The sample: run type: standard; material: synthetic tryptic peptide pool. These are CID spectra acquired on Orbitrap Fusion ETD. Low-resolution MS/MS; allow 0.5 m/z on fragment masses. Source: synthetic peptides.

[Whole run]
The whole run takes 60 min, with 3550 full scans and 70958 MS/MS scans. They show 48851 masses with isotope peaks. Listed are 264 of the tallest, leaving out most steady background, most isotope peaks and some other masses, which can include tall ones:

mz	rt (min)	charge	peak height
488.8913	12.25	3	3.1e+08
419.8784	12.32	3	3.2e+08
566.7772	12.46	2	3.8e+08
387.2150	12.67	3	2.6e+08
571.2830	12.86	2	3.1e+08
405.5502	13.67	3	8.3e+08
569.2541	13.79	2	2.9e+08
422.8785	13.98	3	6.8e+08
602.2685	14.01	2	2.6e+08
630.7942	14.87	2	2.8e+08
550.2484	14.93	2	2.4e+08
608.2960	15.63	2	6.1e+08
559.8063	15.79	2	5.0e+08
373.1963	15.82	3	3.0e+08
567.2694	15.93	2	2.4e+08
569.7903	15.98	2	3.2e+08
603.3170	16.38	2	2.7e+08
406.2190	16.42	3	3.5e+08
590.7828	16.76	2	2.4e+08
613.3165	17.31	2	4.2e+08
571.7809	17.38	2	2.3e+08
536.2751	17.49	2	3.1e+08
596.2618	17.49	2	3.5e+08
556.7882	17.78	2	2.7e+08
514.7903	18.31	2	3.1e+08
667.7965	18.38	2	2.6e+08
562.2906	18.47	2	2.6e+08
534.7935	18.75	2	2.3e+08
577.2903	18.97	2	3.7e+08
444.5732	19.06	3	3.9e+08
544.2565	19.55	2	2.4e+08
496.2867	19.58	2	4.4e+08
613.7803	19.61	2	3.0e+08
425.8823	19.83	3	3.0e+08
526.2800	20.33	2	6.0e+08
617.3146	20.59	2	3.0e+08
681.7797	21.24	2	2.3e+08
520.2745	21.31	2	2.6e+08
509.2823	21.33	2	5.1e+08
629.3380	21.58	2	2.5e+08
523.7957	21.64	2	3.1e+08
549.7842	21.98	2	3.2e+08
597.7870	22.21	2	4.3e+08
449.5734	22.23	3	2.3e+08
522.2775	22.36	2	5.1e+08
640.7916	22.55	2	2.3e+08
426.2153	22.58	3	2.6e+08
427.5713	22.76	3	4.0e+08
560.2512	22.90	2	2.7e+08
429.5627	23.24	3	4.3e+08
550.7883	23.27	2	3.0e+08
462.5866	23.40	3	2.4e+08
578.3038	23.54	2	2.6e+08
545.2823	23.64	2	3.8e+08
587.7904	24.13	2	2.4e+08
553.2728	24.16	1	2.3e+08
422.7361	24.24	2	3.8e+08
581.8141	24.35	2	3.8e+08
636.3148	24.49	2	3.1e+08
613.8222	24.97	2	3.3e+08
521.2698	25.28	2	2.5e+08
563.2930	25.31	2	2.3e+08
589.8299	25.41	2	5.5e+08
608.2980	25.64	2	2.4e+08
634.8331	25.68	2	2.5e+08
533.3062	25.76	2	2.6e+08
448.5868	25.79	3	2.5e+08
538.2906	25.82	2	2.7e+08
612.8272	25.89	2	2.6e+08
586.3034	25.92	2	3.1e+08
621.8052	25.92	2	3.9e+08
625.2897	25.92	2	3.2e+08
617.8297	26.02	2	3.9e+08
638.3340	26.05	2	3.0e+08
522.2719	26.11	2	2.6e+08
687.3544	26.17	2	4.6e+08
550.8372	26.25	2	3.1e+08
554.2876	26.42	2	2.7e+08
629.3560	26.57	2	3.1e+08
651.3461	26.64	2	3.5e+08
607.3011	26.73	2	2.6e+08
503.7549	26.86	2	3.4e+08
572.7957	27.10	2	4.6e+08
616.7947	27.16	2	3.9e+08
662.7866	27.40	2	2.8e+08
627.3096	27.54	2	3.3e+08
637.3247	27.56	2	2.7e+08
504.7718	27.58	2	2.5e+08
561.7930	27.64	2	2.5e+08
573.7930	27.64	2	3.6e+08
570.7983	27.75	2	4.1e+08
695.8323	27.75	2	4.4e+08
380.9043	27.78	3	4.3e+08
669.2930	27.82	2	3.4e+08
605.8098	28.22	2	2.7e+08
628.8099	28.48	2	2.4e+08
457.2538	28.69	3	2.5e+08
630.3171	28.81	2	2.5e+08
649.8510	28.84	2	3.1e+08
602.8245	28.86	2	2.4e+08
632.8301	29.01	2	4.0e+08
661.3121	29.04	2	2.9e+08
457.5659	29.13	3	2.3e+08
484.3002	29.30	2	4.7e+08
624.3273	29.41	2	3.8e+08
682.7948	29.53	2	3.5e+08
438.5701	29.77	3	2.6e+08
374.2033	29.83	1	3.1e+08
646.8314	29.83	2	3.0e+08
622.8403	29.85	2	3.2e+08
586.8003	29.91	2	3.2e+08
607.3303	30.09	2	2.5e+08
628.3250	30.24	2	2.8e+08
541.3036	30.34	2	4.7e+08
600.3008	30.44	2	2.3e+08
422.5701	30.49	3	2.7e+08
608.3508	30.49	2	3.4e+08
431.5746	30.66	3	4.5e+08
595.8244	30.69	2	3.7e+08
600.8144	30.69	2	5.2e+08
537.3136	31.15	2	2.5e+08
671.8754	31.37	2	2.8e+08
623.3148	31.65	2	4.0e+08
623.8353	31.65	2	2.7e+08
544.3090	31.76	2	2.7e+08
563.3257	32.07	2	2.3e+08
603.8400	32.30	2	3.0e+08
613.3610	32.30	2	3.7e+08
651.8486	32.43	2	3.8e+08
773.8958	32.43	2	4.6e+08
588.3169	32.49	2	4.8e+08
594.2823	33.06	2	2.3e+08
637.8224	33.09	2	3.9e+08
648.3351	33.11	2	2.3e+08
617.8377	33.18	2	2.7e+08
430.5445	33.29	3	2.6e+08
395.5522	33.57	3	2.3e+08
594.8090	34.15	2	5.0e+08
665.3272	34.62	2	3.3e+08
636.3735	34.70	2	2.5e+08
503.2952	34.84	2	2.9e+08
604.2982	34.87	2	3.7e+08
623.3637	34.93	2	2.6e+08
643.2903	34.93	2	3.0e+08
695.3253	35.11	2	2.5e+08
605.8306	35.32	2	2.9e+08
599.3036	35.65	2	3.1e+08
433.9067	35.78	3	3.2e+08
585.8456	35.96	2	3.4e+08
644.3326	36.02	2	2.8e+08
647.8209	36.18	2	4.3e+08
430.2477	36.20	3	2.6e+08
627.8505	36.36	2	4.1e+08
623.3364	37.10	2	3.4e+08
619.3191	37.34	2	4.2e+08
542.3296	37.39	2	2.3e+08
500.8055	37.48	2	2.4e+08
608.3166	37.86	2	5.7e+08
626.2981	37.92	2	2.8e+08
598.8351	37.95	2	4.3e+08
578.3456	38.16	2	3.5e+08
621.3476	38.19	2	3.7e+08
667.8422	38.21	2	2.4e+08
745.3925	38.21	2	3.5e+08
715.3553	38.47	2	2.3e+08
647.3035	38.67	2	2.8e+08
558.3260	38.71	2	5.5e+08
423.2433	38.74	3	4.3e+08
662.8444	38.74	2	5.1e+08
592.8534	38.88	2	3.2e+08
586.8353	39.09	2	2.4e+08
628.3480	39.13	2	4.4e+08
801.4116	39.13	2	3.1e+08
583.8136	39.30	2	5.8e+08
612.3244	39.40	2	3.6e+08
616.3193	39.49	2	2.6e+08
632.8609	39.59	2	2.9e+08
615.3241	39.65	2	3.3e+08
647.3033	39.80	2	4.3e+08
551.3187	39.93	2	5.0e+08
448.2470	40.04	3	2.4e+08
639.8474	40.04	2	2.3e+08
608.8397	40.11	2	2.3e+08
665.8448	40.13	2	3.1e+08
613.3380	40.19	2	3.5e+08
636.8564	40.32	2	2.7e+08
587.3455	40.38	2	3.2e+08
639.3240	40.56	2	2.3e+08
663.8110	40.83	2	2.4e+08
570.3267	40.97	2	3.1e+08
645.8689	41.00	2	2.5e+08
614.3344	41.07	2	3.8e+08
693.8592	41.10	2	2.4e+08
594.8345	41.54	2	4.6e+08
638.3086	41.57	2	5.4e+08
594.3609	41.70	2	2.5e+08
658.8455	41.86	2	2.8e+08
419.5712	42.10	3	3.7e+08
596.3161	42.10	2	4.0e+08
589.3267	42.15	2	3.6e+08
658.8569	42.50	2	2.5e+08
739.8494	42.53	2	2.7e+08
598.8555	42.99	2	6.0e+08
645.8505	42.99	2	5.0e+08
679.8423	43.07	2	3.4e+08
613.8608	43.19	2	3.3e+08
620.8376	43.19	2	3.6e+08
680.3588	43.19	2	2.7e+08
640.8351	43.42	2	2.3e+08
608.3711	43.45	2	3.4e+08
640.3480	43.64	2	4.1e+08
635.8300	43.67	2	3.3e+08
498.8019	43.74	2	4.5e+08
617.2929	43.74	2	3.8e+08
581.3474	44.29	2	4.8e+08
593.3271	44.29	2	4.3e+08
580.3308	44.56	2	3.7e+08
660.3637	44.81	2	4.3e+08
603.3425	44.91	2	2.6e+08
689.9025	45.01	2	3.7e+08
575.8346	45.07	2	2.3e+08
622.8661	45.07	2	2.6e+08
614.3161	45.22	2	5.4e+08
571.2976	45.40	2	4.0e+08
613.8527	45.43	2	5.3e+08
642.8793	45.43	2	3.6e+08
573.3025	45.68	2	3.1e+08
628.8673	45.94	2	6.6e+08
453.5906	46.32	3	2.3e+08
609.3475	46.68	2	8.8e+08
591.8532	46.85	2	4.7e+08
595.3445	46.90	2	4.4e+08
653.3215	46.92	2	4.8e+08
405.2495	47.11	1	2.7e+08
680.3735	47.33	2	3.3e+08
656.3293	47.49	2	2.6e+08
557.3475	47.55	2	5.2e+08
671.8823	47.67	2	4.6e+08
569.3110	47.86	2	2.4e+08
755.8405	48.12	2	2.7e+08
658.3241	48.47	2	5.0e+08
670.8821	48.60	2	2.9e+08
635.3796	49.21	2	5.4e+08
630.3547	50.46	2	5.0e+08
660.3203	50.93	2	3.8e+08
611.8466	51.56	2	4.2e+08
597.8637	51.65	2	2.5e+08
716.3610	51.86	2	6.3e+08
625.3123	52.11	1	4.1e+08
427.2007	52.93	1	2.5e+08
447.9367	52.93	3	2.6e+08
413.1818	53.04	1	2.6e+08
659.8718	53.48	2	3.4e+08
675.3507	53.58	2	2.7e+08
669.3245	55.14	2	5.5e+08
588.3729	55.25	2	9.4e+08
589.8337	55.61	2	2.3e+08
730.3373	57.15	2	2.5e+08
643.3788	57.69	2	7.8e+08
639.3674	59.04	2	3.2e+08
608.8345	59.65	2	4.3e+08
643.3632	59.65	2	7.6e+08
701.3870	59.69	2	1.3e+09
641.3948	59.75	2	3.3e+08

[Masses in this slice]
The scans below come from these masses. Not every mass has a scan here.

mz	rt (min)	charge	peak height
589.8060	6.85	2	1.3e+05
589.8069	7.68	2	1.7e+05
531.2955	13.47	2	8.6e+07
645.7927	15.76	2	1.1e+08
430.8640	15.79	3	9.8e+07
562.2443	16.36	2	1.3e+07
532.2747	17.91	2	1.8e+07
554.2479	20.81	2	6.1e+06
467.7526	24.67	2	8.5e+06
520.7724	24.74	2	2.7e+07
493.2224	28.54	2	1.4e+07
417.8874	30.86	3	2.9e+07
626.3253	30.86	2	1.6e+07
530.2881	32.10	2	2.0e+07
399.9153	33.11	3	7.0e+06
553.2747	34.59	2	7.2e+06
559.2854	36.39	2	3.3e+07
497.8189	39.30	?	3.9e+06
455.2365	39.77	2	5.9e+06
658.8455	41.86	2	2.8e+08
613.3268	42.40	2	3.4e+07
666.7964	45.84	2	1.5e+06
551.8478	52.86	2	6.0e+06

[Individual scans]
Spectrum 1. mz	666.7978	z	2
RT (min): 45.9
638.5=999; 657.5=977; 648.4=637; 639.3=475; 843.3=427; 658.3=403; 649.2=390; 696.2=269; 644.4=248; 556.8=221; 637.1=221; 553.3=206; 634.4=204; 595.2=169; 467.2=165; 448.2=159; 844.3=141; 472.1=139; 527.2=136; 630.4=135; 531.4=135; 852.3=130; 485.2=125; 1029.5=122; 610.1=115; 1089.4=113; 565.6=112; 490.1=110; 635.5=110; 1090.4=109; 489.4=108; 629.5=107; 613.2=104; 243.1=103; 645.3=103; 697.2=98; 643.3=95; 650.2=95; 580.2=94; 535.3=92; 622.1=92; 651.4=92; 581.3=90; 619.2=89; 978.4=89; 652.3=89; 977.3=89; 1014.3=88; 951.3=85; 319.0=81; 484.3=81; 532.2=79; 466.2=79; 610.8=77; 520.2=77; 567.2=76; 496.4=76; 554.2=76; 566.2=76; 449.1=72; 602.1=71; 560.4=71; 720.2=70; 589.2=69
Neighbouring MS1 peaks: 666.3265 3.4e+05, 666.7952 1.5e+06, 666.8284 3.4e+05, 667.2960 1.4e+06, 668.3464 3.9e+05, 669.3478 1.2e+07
Call: DSTWFTFESGR
Probability: 99%
Close rivals: nothing close
Explained peaks: y_3 (319.0) | y_4 (448.2) | b_4-H2O (472.1) | b_4 (490.1) | y_9 2+ (566.2) | y_5 (595.2) | b_5-H2O (619.2) | b_5 (637.1) | prec-H2O 2+ (657.5) | y_6 (696.2) | y_6 M+1 (697.2) | b_6-H2O (720.2) | y_7 (843.3) | y_7 M+1 (844.3) | b_8 (1014.3) | y_8 (1029.5)

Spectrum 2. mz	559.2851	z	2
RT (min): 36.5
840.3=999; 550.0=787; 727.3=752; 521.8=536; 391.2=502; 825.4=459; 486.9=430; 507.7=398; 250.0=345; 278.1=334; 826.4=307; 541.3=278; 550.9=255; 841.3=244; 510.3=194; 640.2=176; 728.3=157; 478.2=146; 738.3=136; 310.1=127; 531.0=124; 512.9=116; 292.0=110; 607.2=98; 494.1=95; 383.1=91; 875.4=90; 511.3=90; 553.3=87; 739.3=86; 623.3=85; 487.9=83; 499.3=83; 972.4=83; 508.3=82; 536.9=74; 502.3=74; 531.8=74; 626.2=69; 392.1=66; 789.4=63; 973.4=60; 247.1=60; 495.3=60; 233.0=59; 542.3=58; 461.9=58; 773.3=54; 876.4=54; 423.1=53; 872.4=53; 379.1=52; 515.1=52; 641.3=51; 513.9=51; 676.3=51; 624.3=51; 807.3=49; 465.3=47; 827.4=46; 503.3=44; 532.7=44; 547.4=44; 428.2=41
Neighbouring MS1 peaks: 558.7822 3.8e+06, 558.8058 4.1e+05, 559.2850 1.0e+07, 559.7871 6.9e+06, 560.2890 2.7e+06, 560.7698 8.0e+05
Call: NYLSSGLHGLG
Probability: 99%
Close rivals: nothing close
Explained peaks: a_2 (250.0) | b_2 (278.1) | y_4 (383.1) | b_3 (391.2) | b_3 M+1 (392.1) | b_4 (478.2) | y_10 2+ (502.3) | b_10 2+ (521.8) | prec-H2O 2+ (550.0) | y_6 (553.3) | y_7 (640.2) | y_7 M+1 (641.3) | y_8 (727.3) | y_8 M+1 (728.3) | y_9 (840.3) | y_9 M+1 (841.3) | b_8 (872.4)

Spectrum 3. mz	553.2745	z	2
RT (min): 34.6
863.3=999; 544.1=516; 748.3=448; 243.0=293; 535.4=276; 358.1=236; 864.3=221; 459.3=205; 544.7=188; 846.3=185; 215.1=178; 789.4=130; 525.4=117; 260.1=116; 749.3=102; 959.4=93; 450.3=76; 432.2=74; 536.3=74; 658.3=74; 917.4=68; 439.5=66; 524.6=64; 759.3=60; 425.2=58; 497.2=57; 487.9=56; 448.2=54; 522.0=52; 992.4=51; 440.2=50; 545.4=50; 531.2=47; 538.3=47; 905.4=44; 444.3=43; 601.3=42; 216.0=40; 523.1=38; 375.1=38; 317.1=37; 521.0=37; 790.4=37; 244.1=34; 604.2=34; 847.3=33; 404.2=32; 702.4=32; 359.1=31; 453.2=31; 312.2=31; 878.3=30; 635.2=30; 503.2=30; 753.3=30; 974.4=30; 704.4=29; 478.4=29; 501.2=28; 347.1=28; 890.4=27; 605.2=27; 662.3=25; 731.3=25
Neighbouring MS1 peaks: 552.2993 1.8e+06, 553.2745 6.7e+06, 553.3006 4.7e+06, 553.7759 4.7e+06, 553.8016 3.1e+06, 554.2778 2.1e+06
Call: LEDPEFDIK
Probability: 99%
Close rivals: nothing close
Explained peaks: a_2 (215.1) | b_2 (243.0) | y_2 (260.1) | b_3 (358.1) | b_3 M+1 (359.1) | y_3 (375.1) | prec-H2O 2+ (544.1) | y_6 (748.3) | y_6 M+1 (749.3) | b_7 (846.3) | b_7 M+1 (847.3) | y_7 (863.3) | y_7 M+1 (864.3) | b_8 (959.4) | y_8-H2O (974.4) | y_8 (992.4)

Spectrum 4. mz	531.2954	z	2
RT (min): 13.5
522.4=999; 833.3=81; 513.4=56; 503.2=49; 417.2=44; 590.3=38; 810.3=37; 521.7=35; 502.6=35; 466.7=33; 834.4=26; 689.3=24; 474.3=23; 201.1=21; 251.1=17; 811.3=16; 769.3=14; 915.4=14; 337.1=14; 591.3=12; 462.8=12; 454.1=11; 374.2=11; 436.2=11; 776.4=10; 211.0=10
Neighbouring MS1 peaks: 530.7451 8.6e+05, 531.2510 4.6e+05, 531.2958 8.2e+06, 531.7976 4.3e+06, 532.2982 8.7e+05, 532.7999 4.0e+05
Call: EVGSVSEVKK
Probability: 99%
Close rivals: nothing close
Explained peaks: a_2 (201.1) | b_2-H2O (211.0) | y_3 (374.2) | y_8 2+ (417.2) | y_9 2+ (466.7) | y_4 (503.2) | prec-H2O 2+ (522.4) | y_5 (590.3) | y_5 M+1 (591.3) | y_6 (689.3) | b_8-H2O (769.3) | y_8 (833.3) | y_8 M+1 (834.4)

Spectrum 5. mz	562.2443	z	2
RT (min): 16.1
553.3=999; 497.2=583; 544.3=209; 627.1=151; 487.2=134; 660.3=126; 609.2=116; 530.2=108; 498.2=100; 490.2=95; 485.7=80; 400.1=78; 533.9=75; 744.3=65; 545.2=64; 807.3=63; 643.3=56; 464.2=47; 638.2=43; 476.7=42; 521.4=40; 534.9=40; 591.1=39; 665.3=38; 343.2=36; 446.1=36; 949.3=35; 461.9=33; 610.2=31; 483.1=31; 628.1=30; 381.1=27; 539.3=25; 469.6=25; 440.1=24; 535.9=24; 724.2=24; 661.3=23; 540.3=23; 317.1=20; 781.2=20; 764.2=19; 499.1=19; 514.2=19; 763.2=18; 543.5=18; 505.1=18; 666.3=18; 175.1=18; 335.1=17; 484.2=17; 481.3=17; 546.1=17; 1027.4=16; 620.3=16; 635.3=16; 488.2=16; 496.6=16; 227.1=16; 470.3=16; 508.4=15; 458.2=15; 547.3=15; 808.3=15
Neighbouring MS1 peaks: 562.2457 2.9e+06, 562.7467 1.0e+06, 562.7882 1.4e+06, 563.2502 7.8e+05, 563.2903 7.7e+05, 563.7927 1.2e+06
Call: GSGDM[Oxidation]YPGPAR
Probability: 99%
Close rivals: nothing close
Explained peaks: y_1 (175.1) | b_4 (317.1) | y_3 (343.2) | y_4 (400.1) | b_5-H2O (446.1) | y_8 2+ (461.9) | b_5 (464.2) | y_9 2+ (490.2) | y_5 (497.2) | y_5 M+1 (498.2) | y_10 2+ (533.9) | prec-H2O 2+ (553.3) | b_6-H2O (609.2) | b_6 (627.1) | b_6 M+1 (628.1) | y_6-NH3 (643.3) | y_6 (660.3) | y_6 M+1 (661.3) | b_7 (724.2) | b_8 (781.2) | y_7 (807.3) | y_7 M+1 (808.3) | b_10 (949.3)

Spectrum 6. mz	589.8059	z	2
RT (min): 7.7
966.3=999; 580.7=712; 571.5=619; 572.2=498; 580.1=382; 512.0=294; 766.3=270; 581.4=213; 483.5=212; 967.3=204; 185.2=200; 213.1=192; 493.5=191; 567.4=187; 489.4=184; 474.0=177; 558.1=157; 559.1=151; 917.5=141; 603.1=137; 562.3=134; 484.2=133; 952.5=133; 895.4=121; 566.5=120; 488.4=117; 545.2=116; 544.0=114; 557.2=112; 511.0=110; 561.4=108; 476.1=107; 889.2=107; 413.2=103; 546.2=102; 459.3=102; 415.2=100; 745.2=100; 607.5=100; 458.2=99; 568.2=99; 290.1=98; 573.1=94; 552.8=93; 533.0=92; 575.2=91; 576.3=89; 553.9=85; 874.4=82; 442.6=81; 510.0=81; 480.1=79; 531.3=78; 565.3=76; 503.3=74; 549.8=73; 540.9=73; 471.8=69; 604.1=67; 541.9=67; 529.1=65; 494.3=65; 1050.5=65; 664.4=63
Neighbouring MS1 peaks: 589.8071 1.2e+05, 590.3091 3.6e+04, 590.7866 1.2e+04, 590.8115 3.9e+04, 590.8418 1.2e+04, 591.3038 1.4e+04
Call: VIAEYEALDR
Probability: 99%
Close rivals: nothing close
Explained peaks: a_2 (185.2) | b_2 (213.1) | y_2 (290.1) | b_4 (413.2) | y_4 (474.0) | y_9-H2O 2+ (531.3) | prec-H2O 2+ (580.7) | y_5 (603.1) | y_5 M+1 (604.1) | y_6 (766.3) | y_7 (895.4) | y_8 (966.3) | y_8 M+1 (967.3)

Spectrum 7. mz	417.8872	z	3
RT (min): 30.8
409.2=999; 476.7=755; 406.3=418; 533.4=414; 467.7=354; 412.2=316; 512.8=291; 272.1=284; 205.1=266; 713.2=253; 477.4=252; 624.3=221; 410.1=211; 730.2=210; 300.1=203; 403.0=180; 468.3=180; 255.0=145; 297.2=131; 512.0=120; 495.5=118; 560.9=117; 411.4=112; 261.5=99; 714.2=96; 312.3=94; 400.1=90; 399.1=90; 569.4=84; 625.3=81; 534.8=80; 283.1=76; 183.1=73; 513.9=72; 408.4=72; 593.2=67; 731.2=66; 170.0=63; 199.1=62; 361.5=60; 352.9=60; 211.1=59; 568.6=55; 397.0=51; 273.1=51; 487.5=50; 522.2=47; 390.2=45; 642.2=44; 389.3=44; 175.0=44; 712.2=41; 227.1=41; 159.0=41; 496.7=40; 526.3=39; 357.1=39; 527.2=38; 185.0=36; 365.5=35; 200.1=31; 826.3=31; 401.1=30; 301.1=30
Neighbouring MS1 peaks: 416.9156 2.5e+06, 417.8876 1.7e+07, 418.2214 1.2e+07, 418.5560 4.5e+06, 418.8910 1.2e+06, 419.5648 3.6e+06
Call: WLETEALPHR
Probability: 99%
Close rivals: nothing close
Explained peaks: y_1 (175.0) | y_3 2+ (205.1) | a_2 (272.1) | y_5 2+ (297.2) | b_2 (300.1) | y_2 or y_8-H2O 3+ (312.3) | y_3 (409.2) | y_3 M+1 (410.1) | y_8-H2O 2+ (467.7) | y_8 2+ (476.7) | y_4 (522.2) | y_9 2+ (533.4) | y_5 (593.2) | b_6 (730.2) | b_6 M+1 (731.2)

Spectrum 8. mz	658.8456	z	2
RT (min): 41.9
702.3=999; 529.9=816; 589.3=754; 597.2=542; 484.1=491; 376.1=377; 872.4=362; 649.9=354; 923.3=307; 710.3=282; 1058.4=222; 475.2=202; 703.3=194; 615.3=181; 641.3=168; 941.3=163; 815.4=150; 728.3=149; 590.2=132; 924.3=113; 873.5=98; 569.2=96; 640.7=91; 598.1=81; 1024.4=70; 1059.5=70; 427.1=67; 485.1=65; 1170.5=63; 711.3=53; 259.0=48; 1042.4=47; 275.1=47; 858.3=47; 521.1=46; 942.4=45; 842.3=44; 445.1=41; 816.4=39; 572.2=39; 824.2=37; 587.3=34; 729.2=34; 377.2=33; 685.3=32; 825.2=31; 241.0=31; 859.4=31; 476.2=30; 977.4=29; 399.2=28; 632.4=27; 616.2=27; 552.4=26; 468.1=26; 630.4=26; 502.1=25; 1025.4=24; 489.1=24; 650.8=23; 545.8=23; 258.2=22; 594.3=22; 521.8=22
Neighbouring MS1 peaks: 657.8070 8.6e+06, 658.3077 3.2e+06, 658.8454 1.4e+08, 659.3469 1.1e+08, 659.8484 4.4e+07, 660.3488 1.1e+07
Call: EEWGLLNVTQK
Probability: 99%
Close rivals: nothing close
Explained peaks: b_2-H2O (241.0) | y_2-NH3 (258.2) | b_2 (259.0) | y_2 (275.1) | y_3 (376.1) | y_3 M+1 (377.2) | b_3-H2O (427.1) | b_3 (445.1) | y_4 (475.2) | y_4 M+1 (476.2) | b_4-H2O (484.1) | b_4 (502.1) | y_9 2+ (529.9) | y_5-NH3 (572.2) | y_5 (589.3) | y_5 M+1 (590.2) | y_10 2+ (594.3) | b_5-H2O (597.2) | b_5-H2O M+1 (598.1) | b_5 (615.3) | b_5 M+1 (616.2) | prec-H2O 2+ (649.9) | y_6-NH3 (685.3) | y_6 (702.3) | y_6 M+1 (703.3) | b_6-H2O (710.3) | b_6-H2O M+1 (711.3) | b_6 (728.3) | b_6 M+1 (729.2) | y_7 (815.4) | y_7 M+1 (816.4) | b_7-H2O (824.2) | b_7 (842.3) | y_8 (872.4) | y_8 M+1 (873.5) | b_8-H2O (923.3) | b_8-H2O M+1 (924.3) | b_8 (941.3) | b_8 M+1 (942.4) | b_9-H2O (1024.4) | b_9 (1042.4) | y_9 (1058.4) | y_9 M+1 (1059.5) | b_10 (1170.5)

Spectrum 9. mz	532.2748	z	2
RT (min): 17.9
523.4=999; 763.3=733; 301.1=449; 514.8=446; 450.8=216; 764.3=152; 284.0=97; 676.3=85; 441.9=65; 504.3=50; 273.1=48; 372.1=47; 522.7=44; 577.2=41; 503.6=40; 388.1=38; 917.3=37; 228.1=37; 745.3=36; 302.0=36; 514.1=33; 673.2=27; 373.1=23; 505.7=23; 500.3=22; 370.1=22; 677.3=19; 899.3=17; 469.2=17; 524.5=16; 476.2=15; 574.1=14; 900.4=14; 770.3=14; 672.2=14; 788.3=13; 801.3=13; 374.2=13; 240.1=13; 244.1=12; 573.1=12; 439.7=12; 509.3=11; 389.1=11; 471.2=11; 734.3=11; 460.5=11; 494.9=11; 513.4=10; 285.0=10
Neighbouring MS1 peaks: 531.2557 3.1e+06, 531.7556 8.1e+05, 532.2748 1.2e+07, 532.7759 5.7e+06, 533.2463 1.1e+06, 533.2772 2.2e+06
Call: YHSVTSLEK
Probability: 99%
Close rivals: nothing close
Explained peaks: a_2 (273.1) | b_2-NH3 (284.0) | b_2 (301.1) | b_3-H2O (370.1) | y_3-NH3 (372.1) | b_3 (388.1) | y_8 2+ (450.8) | prec-H2O 2+ (523.4) | y_5 (577.2) | y_6 (676.3) | y_6 M+1 (677.3) | y_7-H2O (745.3) | y_7 (763.3) | y_7 M+1 (764.3) | b_8 (917.3)

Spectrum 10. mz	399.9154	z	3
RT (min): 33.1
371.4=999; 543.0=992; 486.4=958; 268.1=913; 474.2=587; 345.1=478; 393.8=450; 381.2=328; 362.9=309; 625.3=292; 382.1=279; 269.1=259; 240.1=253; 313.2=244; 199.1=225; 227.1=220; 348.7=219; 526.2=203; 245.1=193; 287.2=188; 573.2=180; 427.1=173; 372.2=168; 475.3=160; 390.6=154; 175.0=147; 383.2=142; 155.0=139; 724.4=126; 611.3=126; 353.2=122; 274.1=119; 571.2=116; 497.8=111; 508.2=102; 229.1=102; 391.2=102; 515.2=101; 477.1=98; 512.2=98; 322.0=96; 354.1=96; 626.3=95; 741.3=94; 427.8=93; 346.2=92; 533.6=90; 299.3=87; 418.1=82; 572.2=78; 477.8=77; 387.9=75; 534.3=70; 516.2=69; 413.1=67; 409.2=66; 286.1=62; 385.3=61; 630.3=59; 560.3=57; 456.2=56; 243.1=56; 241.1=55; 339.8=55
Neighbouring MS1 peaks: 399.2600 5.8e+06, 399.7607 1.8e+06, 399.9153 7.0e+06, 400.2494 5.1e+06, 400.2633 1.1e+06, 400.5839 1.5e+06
Call: ILRIEVEAVR
Probability: 99%
Close rivals: nothing close
Explained peaks: y_1 (175.0) | a_2 (199.1) | b_2 (227.1) | y_2 (274.1) | y_5 2+ (287.2) | b_5 2+ (313.2) | y_3 (345.1) | b_6 2+ (362.9) | prec-H2O 3+ (393.8) | b_7 2+ (427.1) | y_4-H2O (456.2) | y_4 (474.2) | y_4 M+1 (475.3) | y_8 2+ (486.4) | b_9 2+ (512.2) | y_9 2+ (543.0) | y_5 (573.2) | b_5 (625.3) | b_5 M+1 (626.3) | b_6 (724.4)

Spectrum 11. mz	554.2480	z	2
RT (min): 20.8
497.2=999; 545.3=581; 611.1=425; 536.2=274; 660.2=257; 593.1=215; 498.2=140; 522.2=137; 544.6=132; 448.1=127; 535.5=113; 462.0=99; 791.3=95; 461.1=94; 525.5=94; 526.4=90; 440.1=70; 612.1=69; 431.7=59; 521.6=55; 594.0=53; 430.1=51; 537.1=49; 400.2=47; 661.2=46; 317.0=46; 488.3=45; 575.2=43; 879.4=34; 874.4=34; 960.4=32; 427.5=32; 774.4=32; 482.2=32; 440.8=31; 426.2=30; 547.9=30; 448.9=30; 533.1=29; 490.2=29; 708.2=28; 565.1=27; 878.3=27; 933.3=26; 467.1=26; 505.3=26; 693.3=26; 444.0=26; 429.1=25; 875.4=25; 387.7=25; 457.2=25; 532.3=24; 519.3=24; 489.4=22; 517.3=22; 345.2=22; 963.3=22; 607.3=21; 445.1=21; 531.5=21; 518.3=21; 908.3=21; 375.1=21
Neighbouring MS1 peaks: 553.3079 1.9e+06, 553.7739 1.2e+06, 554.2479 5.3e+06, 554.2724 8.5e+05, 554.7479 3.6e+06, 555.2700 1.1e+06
Compared with scan 5, the neutral mass is about 15.99 Da lighter. The peaks in common include that scan's b_4, y_4, y_5 and y_6. Shifted by that mass: that scan's b_5 to 448.1, b_6 to 611.1, b_7 to 708.2, b_10 to 933.3, y_7 to 791.3.
Call: GSGDMYPGPAR
Probability: 99%
Close rivals: nothing close
Explained peaks: b_4 (317.0) | y_4 (400.2) | b_5-H2O (430.1) | b_5 (448.1) | b_5 M+1 (448.9) | y_5 (497.2) | y_5 M+1 (498.2) | y_10 2+ (525.5) | prec-H2O 2+ (545.3) | b_6-H2O (593.1) | b_6-H2O M+1 (594.0) | b_6 (611.1) | b_6 M+1 (612.1) | y_6 (660.2) | y_6 M+1 (661.2) | b_7 (708.2) | y_7 (791.3) | b_10 (933.3) | y_9 (963.3)

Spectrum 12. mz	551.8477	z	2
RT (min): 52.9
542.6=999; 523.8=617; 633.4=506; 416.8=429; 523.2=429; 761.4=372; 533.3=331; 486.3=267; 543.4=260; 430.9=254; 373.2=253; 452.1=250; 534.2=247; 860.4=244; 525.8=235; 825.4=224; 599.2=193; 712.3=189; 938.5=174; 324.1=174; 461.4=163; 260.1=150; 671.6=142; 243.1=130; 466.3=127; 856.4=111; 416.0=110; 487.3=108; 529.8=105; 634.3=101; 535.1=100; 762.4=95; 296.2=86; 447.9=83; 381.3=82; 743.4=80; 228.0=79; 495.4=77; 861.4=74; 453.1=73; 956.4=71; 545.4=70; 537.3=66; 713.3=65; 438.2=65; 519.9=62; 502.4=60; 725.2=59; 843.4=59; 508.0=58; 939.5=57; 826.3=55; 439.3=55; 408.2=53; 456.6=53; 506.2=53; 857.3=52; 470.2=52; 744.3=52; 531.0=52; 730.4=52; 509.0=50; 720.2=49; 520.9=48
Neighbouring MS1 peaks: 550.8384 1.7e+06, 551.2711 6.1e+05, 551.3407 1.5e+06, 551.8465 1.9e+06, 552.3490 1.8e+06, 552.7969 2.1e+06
Call: ELVQFLLLK
Probability: 98%
Close rivals: nothing close
Explained peaks: b_2 (243.1) | y_2 (260.1) | b_3-H2O (324.1) | y_3 (373.2) | y_6 2+ (381.3) | y_7 2+ (430.9) | b_4-H2O (452.1) | b_4 (470.2) | y_4 (486.3) | y_4 M+1 (487.3) | prec-H2O 2+ (542.6) | b_5-H2O (599.2) | y_5 (633.4) | y_5 M+1 (634.3) | b_6-H2O (712.3) | b_6 (730.4) | y_6 (761.4) | y_6 M+1 (762.4) | b_7-H2O (825.4) | y_7 (860.4) | y_7 M+1 (861.4) | b_8-H2O (938.5) | b_8 (956.4)

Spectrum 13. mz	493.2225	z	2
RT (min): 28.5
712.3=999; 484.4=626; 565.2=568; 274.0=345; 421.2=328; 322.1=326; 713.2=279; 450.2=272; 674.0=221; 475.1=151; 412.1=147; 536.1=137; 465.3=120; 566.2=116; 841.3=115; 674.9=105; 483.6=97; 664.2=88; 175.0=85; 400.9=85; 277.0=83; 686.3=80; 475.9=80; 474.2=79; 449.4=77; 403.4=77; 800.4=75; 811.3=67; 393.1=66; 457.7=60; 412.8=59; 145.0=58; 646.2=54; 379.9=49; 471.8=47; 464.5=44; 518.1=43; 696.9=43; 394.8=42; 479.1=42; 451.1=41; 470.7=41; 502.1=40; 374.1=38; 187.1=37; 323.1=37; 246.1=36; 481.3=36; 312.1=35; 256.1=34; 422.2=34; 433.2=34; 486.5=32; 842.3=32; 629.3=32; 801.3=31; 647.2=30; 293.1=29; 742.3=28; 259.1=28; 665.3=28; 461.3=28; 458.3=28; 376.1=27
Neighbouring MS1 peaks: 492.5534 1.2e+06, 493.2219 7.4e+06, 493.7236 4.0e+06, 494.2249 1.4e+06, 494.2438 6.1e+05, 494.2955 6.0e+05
Call: SGEFDQFR
Probability: 99%
Close rivals: nothing close
Explained peaks: b_2 (145.0) | y_1 (175.0) | a_3 (246.1) | b_3-H2O (256.1) | b_3 (274.0) | y_2 (322.1) | a_4 (393.1) | y_6-H2O 2+ (412.1) | b_4 or y_6 2+ (421.2) | y_3-NH3 (433.2) | y_3 (450.2) | y_3 M+1 (451.1) | prec-H2O 2+ (484.4) | b_5-H2O (518.1) | b_5 (536.1) | y_4 (565.2) | y_4 M+1 (566.2) | b_6-H2O (646.2) | b_6 (664.2) | b_6 M+1 (665.3) | y_5 (712.3) | y_5 M+1 (713.2) | b_7 (811.3) | y_6 (841.3) | y_6 M+1 (842.3)

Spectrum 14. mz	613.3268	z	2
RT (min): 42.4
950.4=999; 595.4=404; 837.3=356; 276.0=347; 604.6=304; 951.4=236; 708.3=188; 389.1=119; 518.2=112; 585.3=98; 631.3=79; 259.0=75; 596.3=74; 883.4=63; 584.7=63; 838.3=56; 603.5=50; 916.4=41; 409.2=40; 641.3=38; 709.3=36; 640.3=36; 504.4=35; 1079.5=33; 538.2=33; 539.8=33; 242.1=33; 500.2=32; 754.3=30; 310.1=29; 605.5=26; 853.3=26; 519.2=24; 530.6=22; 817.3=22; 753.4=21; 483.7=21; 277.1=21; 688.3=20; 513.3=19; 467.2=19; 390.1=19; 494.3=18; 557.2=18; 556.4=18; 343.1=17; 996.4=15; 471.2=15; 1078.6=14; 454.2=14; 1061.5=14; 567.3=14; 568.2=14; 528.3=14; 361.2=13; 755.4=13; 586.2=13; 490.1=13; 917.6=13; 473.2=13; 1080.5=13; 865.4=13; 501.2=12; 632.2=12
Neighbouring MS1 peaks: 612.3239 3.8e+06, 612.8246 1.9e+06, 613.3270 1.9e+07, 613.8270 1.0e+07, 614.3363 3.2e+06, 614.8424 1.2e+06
Call: FQLEIGEVYK
Probability: 99%
Close rivals: nothing close
Explained peaks: b_2-NH3 (259.0) | b_2 (276.0) | y_2 (310.1) | b_3 (389.1) | b_3 M+1 (390.1) | y_3 (409.2) | b_4-H2O (500.2) | b_4 (518.2) | b_4 M+1 (519.2) | y_4 (538.2) | y_9 2+ (539.8) | y_5 (595.4) | y_5 M+1 (596.3) | prec-H2O 2+ (604.6) | b_5 (631.3) | b_5 M+1 (632.2) | y_6 (708.3) | y_6 M+1 (709.3) | b_7 (817.3) | y_7 (837.3) | y_7 M+1 (838.3) | b_8 (916.4) | b_8 M+1 (917.6) | y_8 (950.4) | y_8 M+1 (951.4) | b_9 (1079.5) | b_9 M+1 (1080.5)

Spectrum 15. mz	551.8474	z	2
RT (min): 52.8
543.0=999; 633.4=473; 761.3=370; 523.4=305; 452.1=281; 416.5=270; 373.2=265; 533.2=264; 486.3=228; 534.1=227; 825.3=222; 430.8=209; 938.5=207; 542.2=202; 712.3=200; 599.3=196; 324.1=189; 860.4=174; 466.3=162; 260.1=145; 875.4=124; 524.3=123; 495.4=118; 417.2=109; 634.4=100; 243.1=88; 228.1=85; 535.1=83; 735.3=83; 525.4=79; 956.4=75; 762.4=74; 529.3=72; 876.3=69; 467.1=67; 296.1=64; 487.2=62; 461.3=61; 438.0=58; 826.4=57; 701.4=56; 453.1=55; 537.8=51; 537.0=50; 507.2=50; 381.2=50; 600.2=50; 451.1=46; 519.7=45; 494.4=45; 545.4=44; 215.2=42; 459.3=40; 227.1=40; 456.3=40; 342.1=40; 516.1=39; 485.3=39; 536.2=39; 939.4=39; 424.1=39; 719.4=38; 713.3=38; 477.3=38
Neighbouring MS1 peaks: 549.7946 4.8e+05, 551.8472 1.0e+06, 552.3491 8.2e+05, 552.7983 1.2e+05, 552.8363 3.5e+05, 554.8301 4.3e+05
Same precursor as scan 12 and at about the same time. Shared peaks include scan 12's y_2, y_3, y_4, y_5, y_6, y_6 2+, y_7 and y_7 2+.
Call: ELVQFLLLK
Probability: 98%
Close rivals: nothing close
Explained peaks: a_2 (215.2) | b_2 (243.1) | y_2 (260.1) | b_3-H2O (324.1) | b_3 (342.1) | y_3 (373.2) | y_6 2+ (381.2) | y_7 2+ (430.8) | b_4-H2O (452.1) | y_4 (486.3) | prec-H2O 2+ (543.0) | b_5-H2O (599.3) | y_5 (633.4) | y_5 M+1 (634.4) | b_6-H2O (712.3) | y_6 (761.3) | y_6 M+1 (762.4) | b_7-H2O (825.3) | y_7 (860.4) | b_8-H2O (938.5)

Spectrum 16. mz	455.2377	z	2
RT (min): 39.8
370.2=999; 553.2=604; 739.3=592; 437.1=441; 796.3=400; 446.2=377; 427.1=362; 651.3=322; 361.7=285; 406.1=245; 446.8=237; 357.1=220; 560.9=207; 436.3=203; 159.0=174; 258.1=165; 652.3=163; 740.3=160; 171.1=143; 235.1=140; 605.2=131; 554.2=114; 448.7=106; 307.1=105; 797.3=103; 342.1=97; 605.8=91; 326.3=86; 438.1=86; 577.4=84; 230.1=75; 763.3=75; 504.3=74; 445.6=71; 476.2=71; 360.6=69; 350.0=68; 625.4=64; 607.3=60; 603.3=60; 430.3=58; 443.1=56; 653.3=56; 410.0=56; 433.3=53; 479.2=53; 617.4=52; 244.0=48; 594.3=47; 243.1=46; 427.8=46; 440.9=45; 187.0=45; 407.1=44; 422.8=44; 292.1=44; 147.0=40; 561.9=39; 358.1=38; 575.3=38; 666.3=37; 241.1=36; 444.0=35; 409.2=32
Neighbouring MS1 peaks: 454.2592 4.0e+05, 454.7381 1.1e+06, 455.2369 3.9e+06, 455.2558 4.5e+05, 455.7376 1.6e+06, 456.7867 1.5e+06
Call: LGWFVC[Carbamidomethyl]K
Probability: 99%
Close rivals: nothing close
Explained peaks: y_1 (147.0) | imm. W (159.0) | b_2 (171.1) | y_2 (307.1) | b_3 (357.1) | b_3 M+1 (358.1) | y_5 2+ (370.2) | y_3 (406.1) | y_3 M+1 (407.1) | prec-H2O 2+ (446.2) | a_4 (476.2) | b_4 (504.3) | y_4 (553.2) | y_4 M+1 (554.2) | a_5 (575.3) | b_5 (603.3) | y_5 (739.3) | y_5 M+1 (740.3) | b_6 (763.3) | y_6 (796.3) | y_6 M+1 (797.3)

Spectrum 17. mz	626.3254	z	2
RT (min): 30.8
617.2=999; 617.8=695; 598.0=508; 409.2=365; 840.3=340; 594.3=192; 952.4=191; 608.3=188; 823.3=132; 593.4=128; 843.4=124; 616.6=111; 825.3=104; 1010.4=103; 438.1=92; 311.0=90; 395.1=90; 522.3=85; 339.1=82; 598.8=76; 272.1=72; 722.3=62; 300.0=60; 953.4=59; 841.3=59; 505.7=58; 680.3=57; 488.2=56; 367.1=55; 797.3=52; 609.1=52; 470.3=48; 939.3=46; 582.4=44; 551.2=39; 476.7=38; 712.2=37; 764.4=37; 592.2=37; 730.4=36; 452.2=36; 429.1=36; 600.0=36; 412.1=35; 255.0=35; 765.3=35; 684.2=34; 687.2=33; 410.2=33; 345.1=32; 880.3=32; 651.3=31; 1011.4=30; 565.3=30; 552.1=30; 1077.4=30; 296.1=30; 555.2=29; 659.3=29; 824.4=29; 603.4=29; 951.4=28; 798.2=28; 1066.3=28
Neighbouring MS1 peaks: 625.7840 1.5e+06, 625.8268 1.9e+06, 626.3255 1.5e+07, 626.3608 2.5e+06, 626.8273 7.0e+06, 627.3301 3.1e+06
The same neutral mass as scan 7, at another charge and at about the same time. Recurring here: that scan's b_2, b_6, y_3, y_4, y_5 and y_8 2+.
Call: WLETEALPHR
Probability: 99%
Close rivals: nothing close
Explained peaks: a_2 (272.1) | b_2 (300.0) | y_3 (409.2) | y_3 M+1 (410.2) | b_3 (429.1) | y_8 2+ (476.7) | y_4 (522.3) | y_5 (593.4) | prec-H2O 2+ (617.2) | b_5 (659.3) | b_6-H2O (712.2) | y_6 (722.3) | b_6 (730.4) | y_7 (823.3) | y_7 M+1 (824.4) | b_7-H2O (825.3) | b_7 (843.4) | y_8 (952.4) | y_8 M+1 (953.4) | b_9 (1077.4)

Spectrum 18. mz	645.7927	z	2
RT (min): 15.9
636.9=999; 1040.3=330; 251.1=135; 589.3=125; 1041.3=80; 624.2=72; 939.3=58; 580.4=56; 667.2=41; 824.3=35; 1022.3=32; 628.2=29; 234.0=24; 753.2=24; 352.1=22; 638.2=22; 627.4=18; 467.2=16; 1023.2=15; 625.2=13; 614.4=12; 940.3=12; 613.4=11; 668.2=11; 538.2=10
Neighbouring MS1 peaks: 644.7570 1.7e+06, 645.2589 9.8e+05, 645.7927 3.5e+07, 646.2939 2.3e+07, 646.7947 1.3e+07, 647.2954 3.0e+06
Call: IHTDAEPYGC[Carbamidomethyl]K
Probability: 99%
Close rivals: nothing close
Explained peaks: b_2 (251.1) | b_3 (352.1) | b_4 (467.2) | b_5 (538.2) | y_10-H2O 2+ (580.4) | y_10 2+ (589.3) | y_5 (624.2) | y_5 M+1 (625.2) | prec-H2O 2+ (636.9) | b_6 (667.2) | b_6 M+1 (668.2) | y_6 (753.2) | y_7 (824.3) | y_8 (939.3) | y_8 M+1 (940.3) | y_9-H2O (1022.3) | y_9 (1040.3) | y_9 M+1 (1041.3)

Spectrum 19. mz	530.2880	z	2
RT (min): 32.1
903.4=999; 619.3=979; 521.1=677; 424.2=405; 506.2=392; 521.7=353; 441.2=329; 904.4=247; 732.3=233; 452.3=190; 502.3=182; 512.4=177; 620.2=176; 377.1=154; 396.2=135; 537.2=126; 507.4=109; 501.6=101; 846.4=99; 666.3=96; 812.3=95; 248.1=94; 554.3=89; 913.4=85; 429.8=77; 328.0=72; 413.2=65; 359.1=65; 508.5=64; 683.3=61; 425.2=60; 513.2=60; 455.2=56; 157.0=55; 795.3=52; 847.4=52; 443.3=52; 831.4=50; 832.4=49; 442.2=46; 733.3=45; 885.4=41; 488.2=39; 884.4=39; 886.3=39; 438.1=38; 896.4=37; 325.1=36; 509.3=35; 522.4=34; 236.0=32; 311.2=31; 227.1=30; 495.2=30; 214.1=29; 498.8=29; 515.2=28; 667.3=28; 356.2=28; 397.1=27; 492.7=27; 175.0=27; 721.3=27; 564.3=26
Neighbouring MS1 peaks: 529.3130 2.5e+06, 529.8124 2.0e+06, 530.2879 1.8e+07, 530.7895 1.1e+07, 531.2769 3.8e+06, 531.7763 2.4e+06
Call: GVGNILEETK
Probability: 99%
Close rivals: nothing close
Explained peaks: b_2 (157.0) | b_3 (214.1) | y_2 (248.1) | b_4-NH3 (311.2) | b_4 (328.0) | y_3-H2O (359.1) | y_3 (377.1) | a_5 (413.2) | y_7 2+ or b_5-NH3 (424.2) | b_5 (441.2) | b_5 M+1 (442.2) | y_8 2+ (452.3) | y_4-H2O (488.2) | y_9 2+ (501.6) | y_4 (506.2) | y_4 M+1 (507.4) | prec-H2O 2+ (521.1) | b_6-NH3 (537.2) | b_6 (554.3) | y_5 (619.3) | y_5 M+1 (620.2) | b_7-NH3 (666.3) | b_7-NH3 M+1 (667.3) | b_7 (683.3) | y_6 (732.3) | y_6 M+1 (733.3) | b_8-NH3 (795.3) | b_8 (812.3) | y_7 (846.4) | y_7 M+1 (847.4) | b_9-NH3 (896.4) | y_8 (903.4) | y_8 M+1 (904.4) | b_9 (913.4)

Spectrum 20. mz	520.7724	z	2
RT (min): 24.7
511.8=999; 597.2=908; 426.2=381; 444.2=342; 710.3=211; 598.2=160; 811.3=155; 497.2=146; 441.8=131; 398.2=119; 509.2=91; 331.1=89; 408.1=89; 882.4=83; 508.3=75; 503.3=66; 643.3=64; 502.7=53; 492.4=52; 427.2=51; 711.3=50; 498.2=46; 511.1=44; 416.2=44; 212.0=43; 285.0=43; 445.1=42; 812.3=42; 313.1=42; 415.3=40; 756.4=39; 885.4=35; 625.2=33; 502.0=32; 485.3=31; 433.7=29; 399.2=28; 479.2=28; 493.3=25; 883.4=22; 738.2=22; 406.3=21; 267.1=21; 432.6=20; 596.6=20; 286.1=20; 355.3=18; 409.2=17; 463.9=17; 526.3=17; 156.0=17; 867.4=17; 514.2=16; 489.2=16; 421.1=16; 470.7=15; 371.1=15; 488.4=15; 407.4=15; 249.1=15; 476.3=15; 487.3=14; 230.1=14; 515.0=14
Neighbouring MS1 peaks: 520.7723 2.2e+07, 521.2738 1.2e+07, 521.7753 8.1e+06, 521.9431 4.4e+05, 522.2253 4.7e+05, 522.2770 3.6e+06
Call: ASATIAQIEH
Probability: 99%
Close rivals: nothing close
Explained peaks: y_1 (156.0) | b_3-H2O (212.0) | y_2-H2O (267.1) | y_2 (285.0) | b_4-H2O (313.1) | b_4 (331.1) | y_3 (398.2) | y_3 M+1 (399.2) | y_7 2+ (406.3) | a_5 (416.2) | b_5-H2O (426.2) | b_5-H2O M+1 (427.2) | y_8 2+ (441.8) | b_5 (444.2) | b_5 M+1 (445.1) | y_9 2+ (485.3) | b_6-H2O (497.2) | b_6-H2O M+1 (498.2) | y_4-NH3 (509.2) | prec-H2O 2+ (511.8) | y_5 (597.2) | y_5 M+1 (598.2) | b_7-H2O (625.2) | b_7 (643.3) | y_6 (710.3) | y_6 M+1 (711.3) | b_8 (756.4) | y_7 (811.3) | y_7 M+1 (812.3) | y_8 (882.4) | y_8 M+1 (883.4) | b_9 (885.4)

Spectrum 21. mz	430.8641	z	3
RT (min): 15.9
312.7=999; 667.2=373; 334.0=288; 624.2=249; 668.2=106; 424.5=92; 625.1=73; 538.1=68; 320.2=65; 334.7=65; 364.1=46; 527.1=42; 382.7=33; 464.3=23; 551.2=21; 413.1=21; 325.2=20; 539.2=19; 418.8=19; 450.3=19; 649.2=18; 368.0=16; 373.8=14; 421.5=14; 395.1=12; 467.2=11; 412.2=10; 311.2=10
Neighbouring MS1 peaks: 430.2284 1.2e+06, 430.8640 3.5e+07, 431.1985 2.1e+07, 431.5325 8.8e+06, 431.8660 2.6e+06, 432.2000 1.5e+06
Same neutral mass as scan 18, at another charge and at about the same time. Shared peaks include that scan's b_5, b_6 and y_5.
Call: IHTDAEPYGC[Carbamidomethyl]K
Probability: 99%
Close rivals: nothing close
Explained peaks: y_5 2+ (312.7) | b_6-H2O 2+ (325.2) | b_6 2+ or b_3-H2O (334.0) | y_3 (364.1) | b_7 2+ (382.7) | y_7 2+ (413.1) | b_8 2+ (464.3) | y_4 (527.1) | b_5 (538.1) | b_5 M+1 (539.2) | y_5 (624.2) | y_5 M+1 (625.1) | b_6 (667.2) | b_6 M+1 (668.2)

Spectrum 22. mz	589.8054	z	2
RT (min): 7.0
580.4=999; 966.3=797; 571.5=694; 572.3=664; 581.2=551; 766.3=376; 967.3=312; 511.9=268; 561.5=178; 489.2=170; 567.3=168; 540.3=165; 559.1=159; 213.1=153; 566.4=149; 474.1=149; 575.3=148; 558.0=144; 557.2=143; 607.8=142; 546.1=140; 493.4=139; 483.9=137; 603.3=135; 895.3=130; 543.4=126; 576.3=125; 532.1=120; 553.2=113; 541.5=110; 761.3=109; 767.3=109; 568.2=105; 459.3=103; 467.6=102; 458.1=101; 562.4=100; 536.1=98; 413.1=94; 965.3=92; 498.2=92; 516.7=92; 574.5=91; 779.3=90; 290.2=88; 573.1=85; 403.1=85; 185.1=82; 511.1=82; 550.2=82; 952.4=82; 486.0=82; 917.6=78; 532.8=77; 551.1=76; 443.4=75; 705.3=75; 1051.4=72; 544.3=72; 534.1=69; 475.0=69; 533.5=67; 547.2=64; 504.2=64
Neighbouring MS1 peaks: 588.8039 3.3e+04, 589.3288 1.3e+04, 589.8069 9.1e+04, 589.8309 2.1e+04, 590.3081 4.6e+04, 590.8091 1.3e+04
The same precursor as scan 6. Recurring here: scan 6's b_2, b_4, y_2, y_4, y_5, y_6, y_7 and y_8.
Call: VIAEYEALDR
Probability: 99%
Close rivals: nothing close
Explained peaks: a_2 (185.1) | b_2 (213.1) | y_2 (290.2) | y_3 (403.1) | b_4 (413.1) | y_4 (474.1) | y_8 2+ (483.9) | y_9 2+ (540.3) | prec-H2O 2+ (580.4) | y_5 (603.3) | b_6 (705.3) | y_6 (766.3) | y_6 M+1 (767.3) | y_7 (895.3) | y_8 (966.3) | y_8 M+1 (967.3)

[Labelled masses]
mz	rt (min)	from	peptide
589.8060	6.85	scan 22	VIAEYEALDR
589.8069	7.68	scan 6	VIAEYEALDR
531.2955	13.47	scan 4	EVGSVSEVKK
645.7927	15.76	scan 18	IHTDAEPYGC[Carbamidomethyl]K
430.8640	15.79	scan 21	IHTDAEPYGC[Carbamidomethyl]K
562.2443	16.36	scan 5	GSGDM[Oxidation]YPGPAR
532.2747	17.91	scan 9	YHSVTSLEK
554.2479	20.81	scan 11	GSGDMYPGPAR
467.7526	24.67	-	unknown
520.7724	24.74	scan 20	ASATIAQIEH
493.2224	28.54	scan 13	SGEFDQFR
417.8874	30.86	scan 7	WLETEALPHR
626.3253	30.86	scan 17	WLETEALPHR
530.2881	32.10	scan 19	GVGNILEETK
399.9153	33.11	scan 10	ILRIEVEAVR
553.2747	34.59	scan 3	LEDPEFDIK
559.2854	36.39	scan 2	NYLSSGLHGLG
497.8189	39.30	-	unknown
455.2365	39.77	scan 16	LGWFVC[Carbamidomethyl]K
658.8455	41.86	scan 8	EEWGLLNVTQK
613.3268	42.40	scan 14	FQLEIGEVYK
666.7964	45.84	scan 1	DSTWFTFESGR
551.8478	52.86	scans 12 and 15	ELVQFLLLK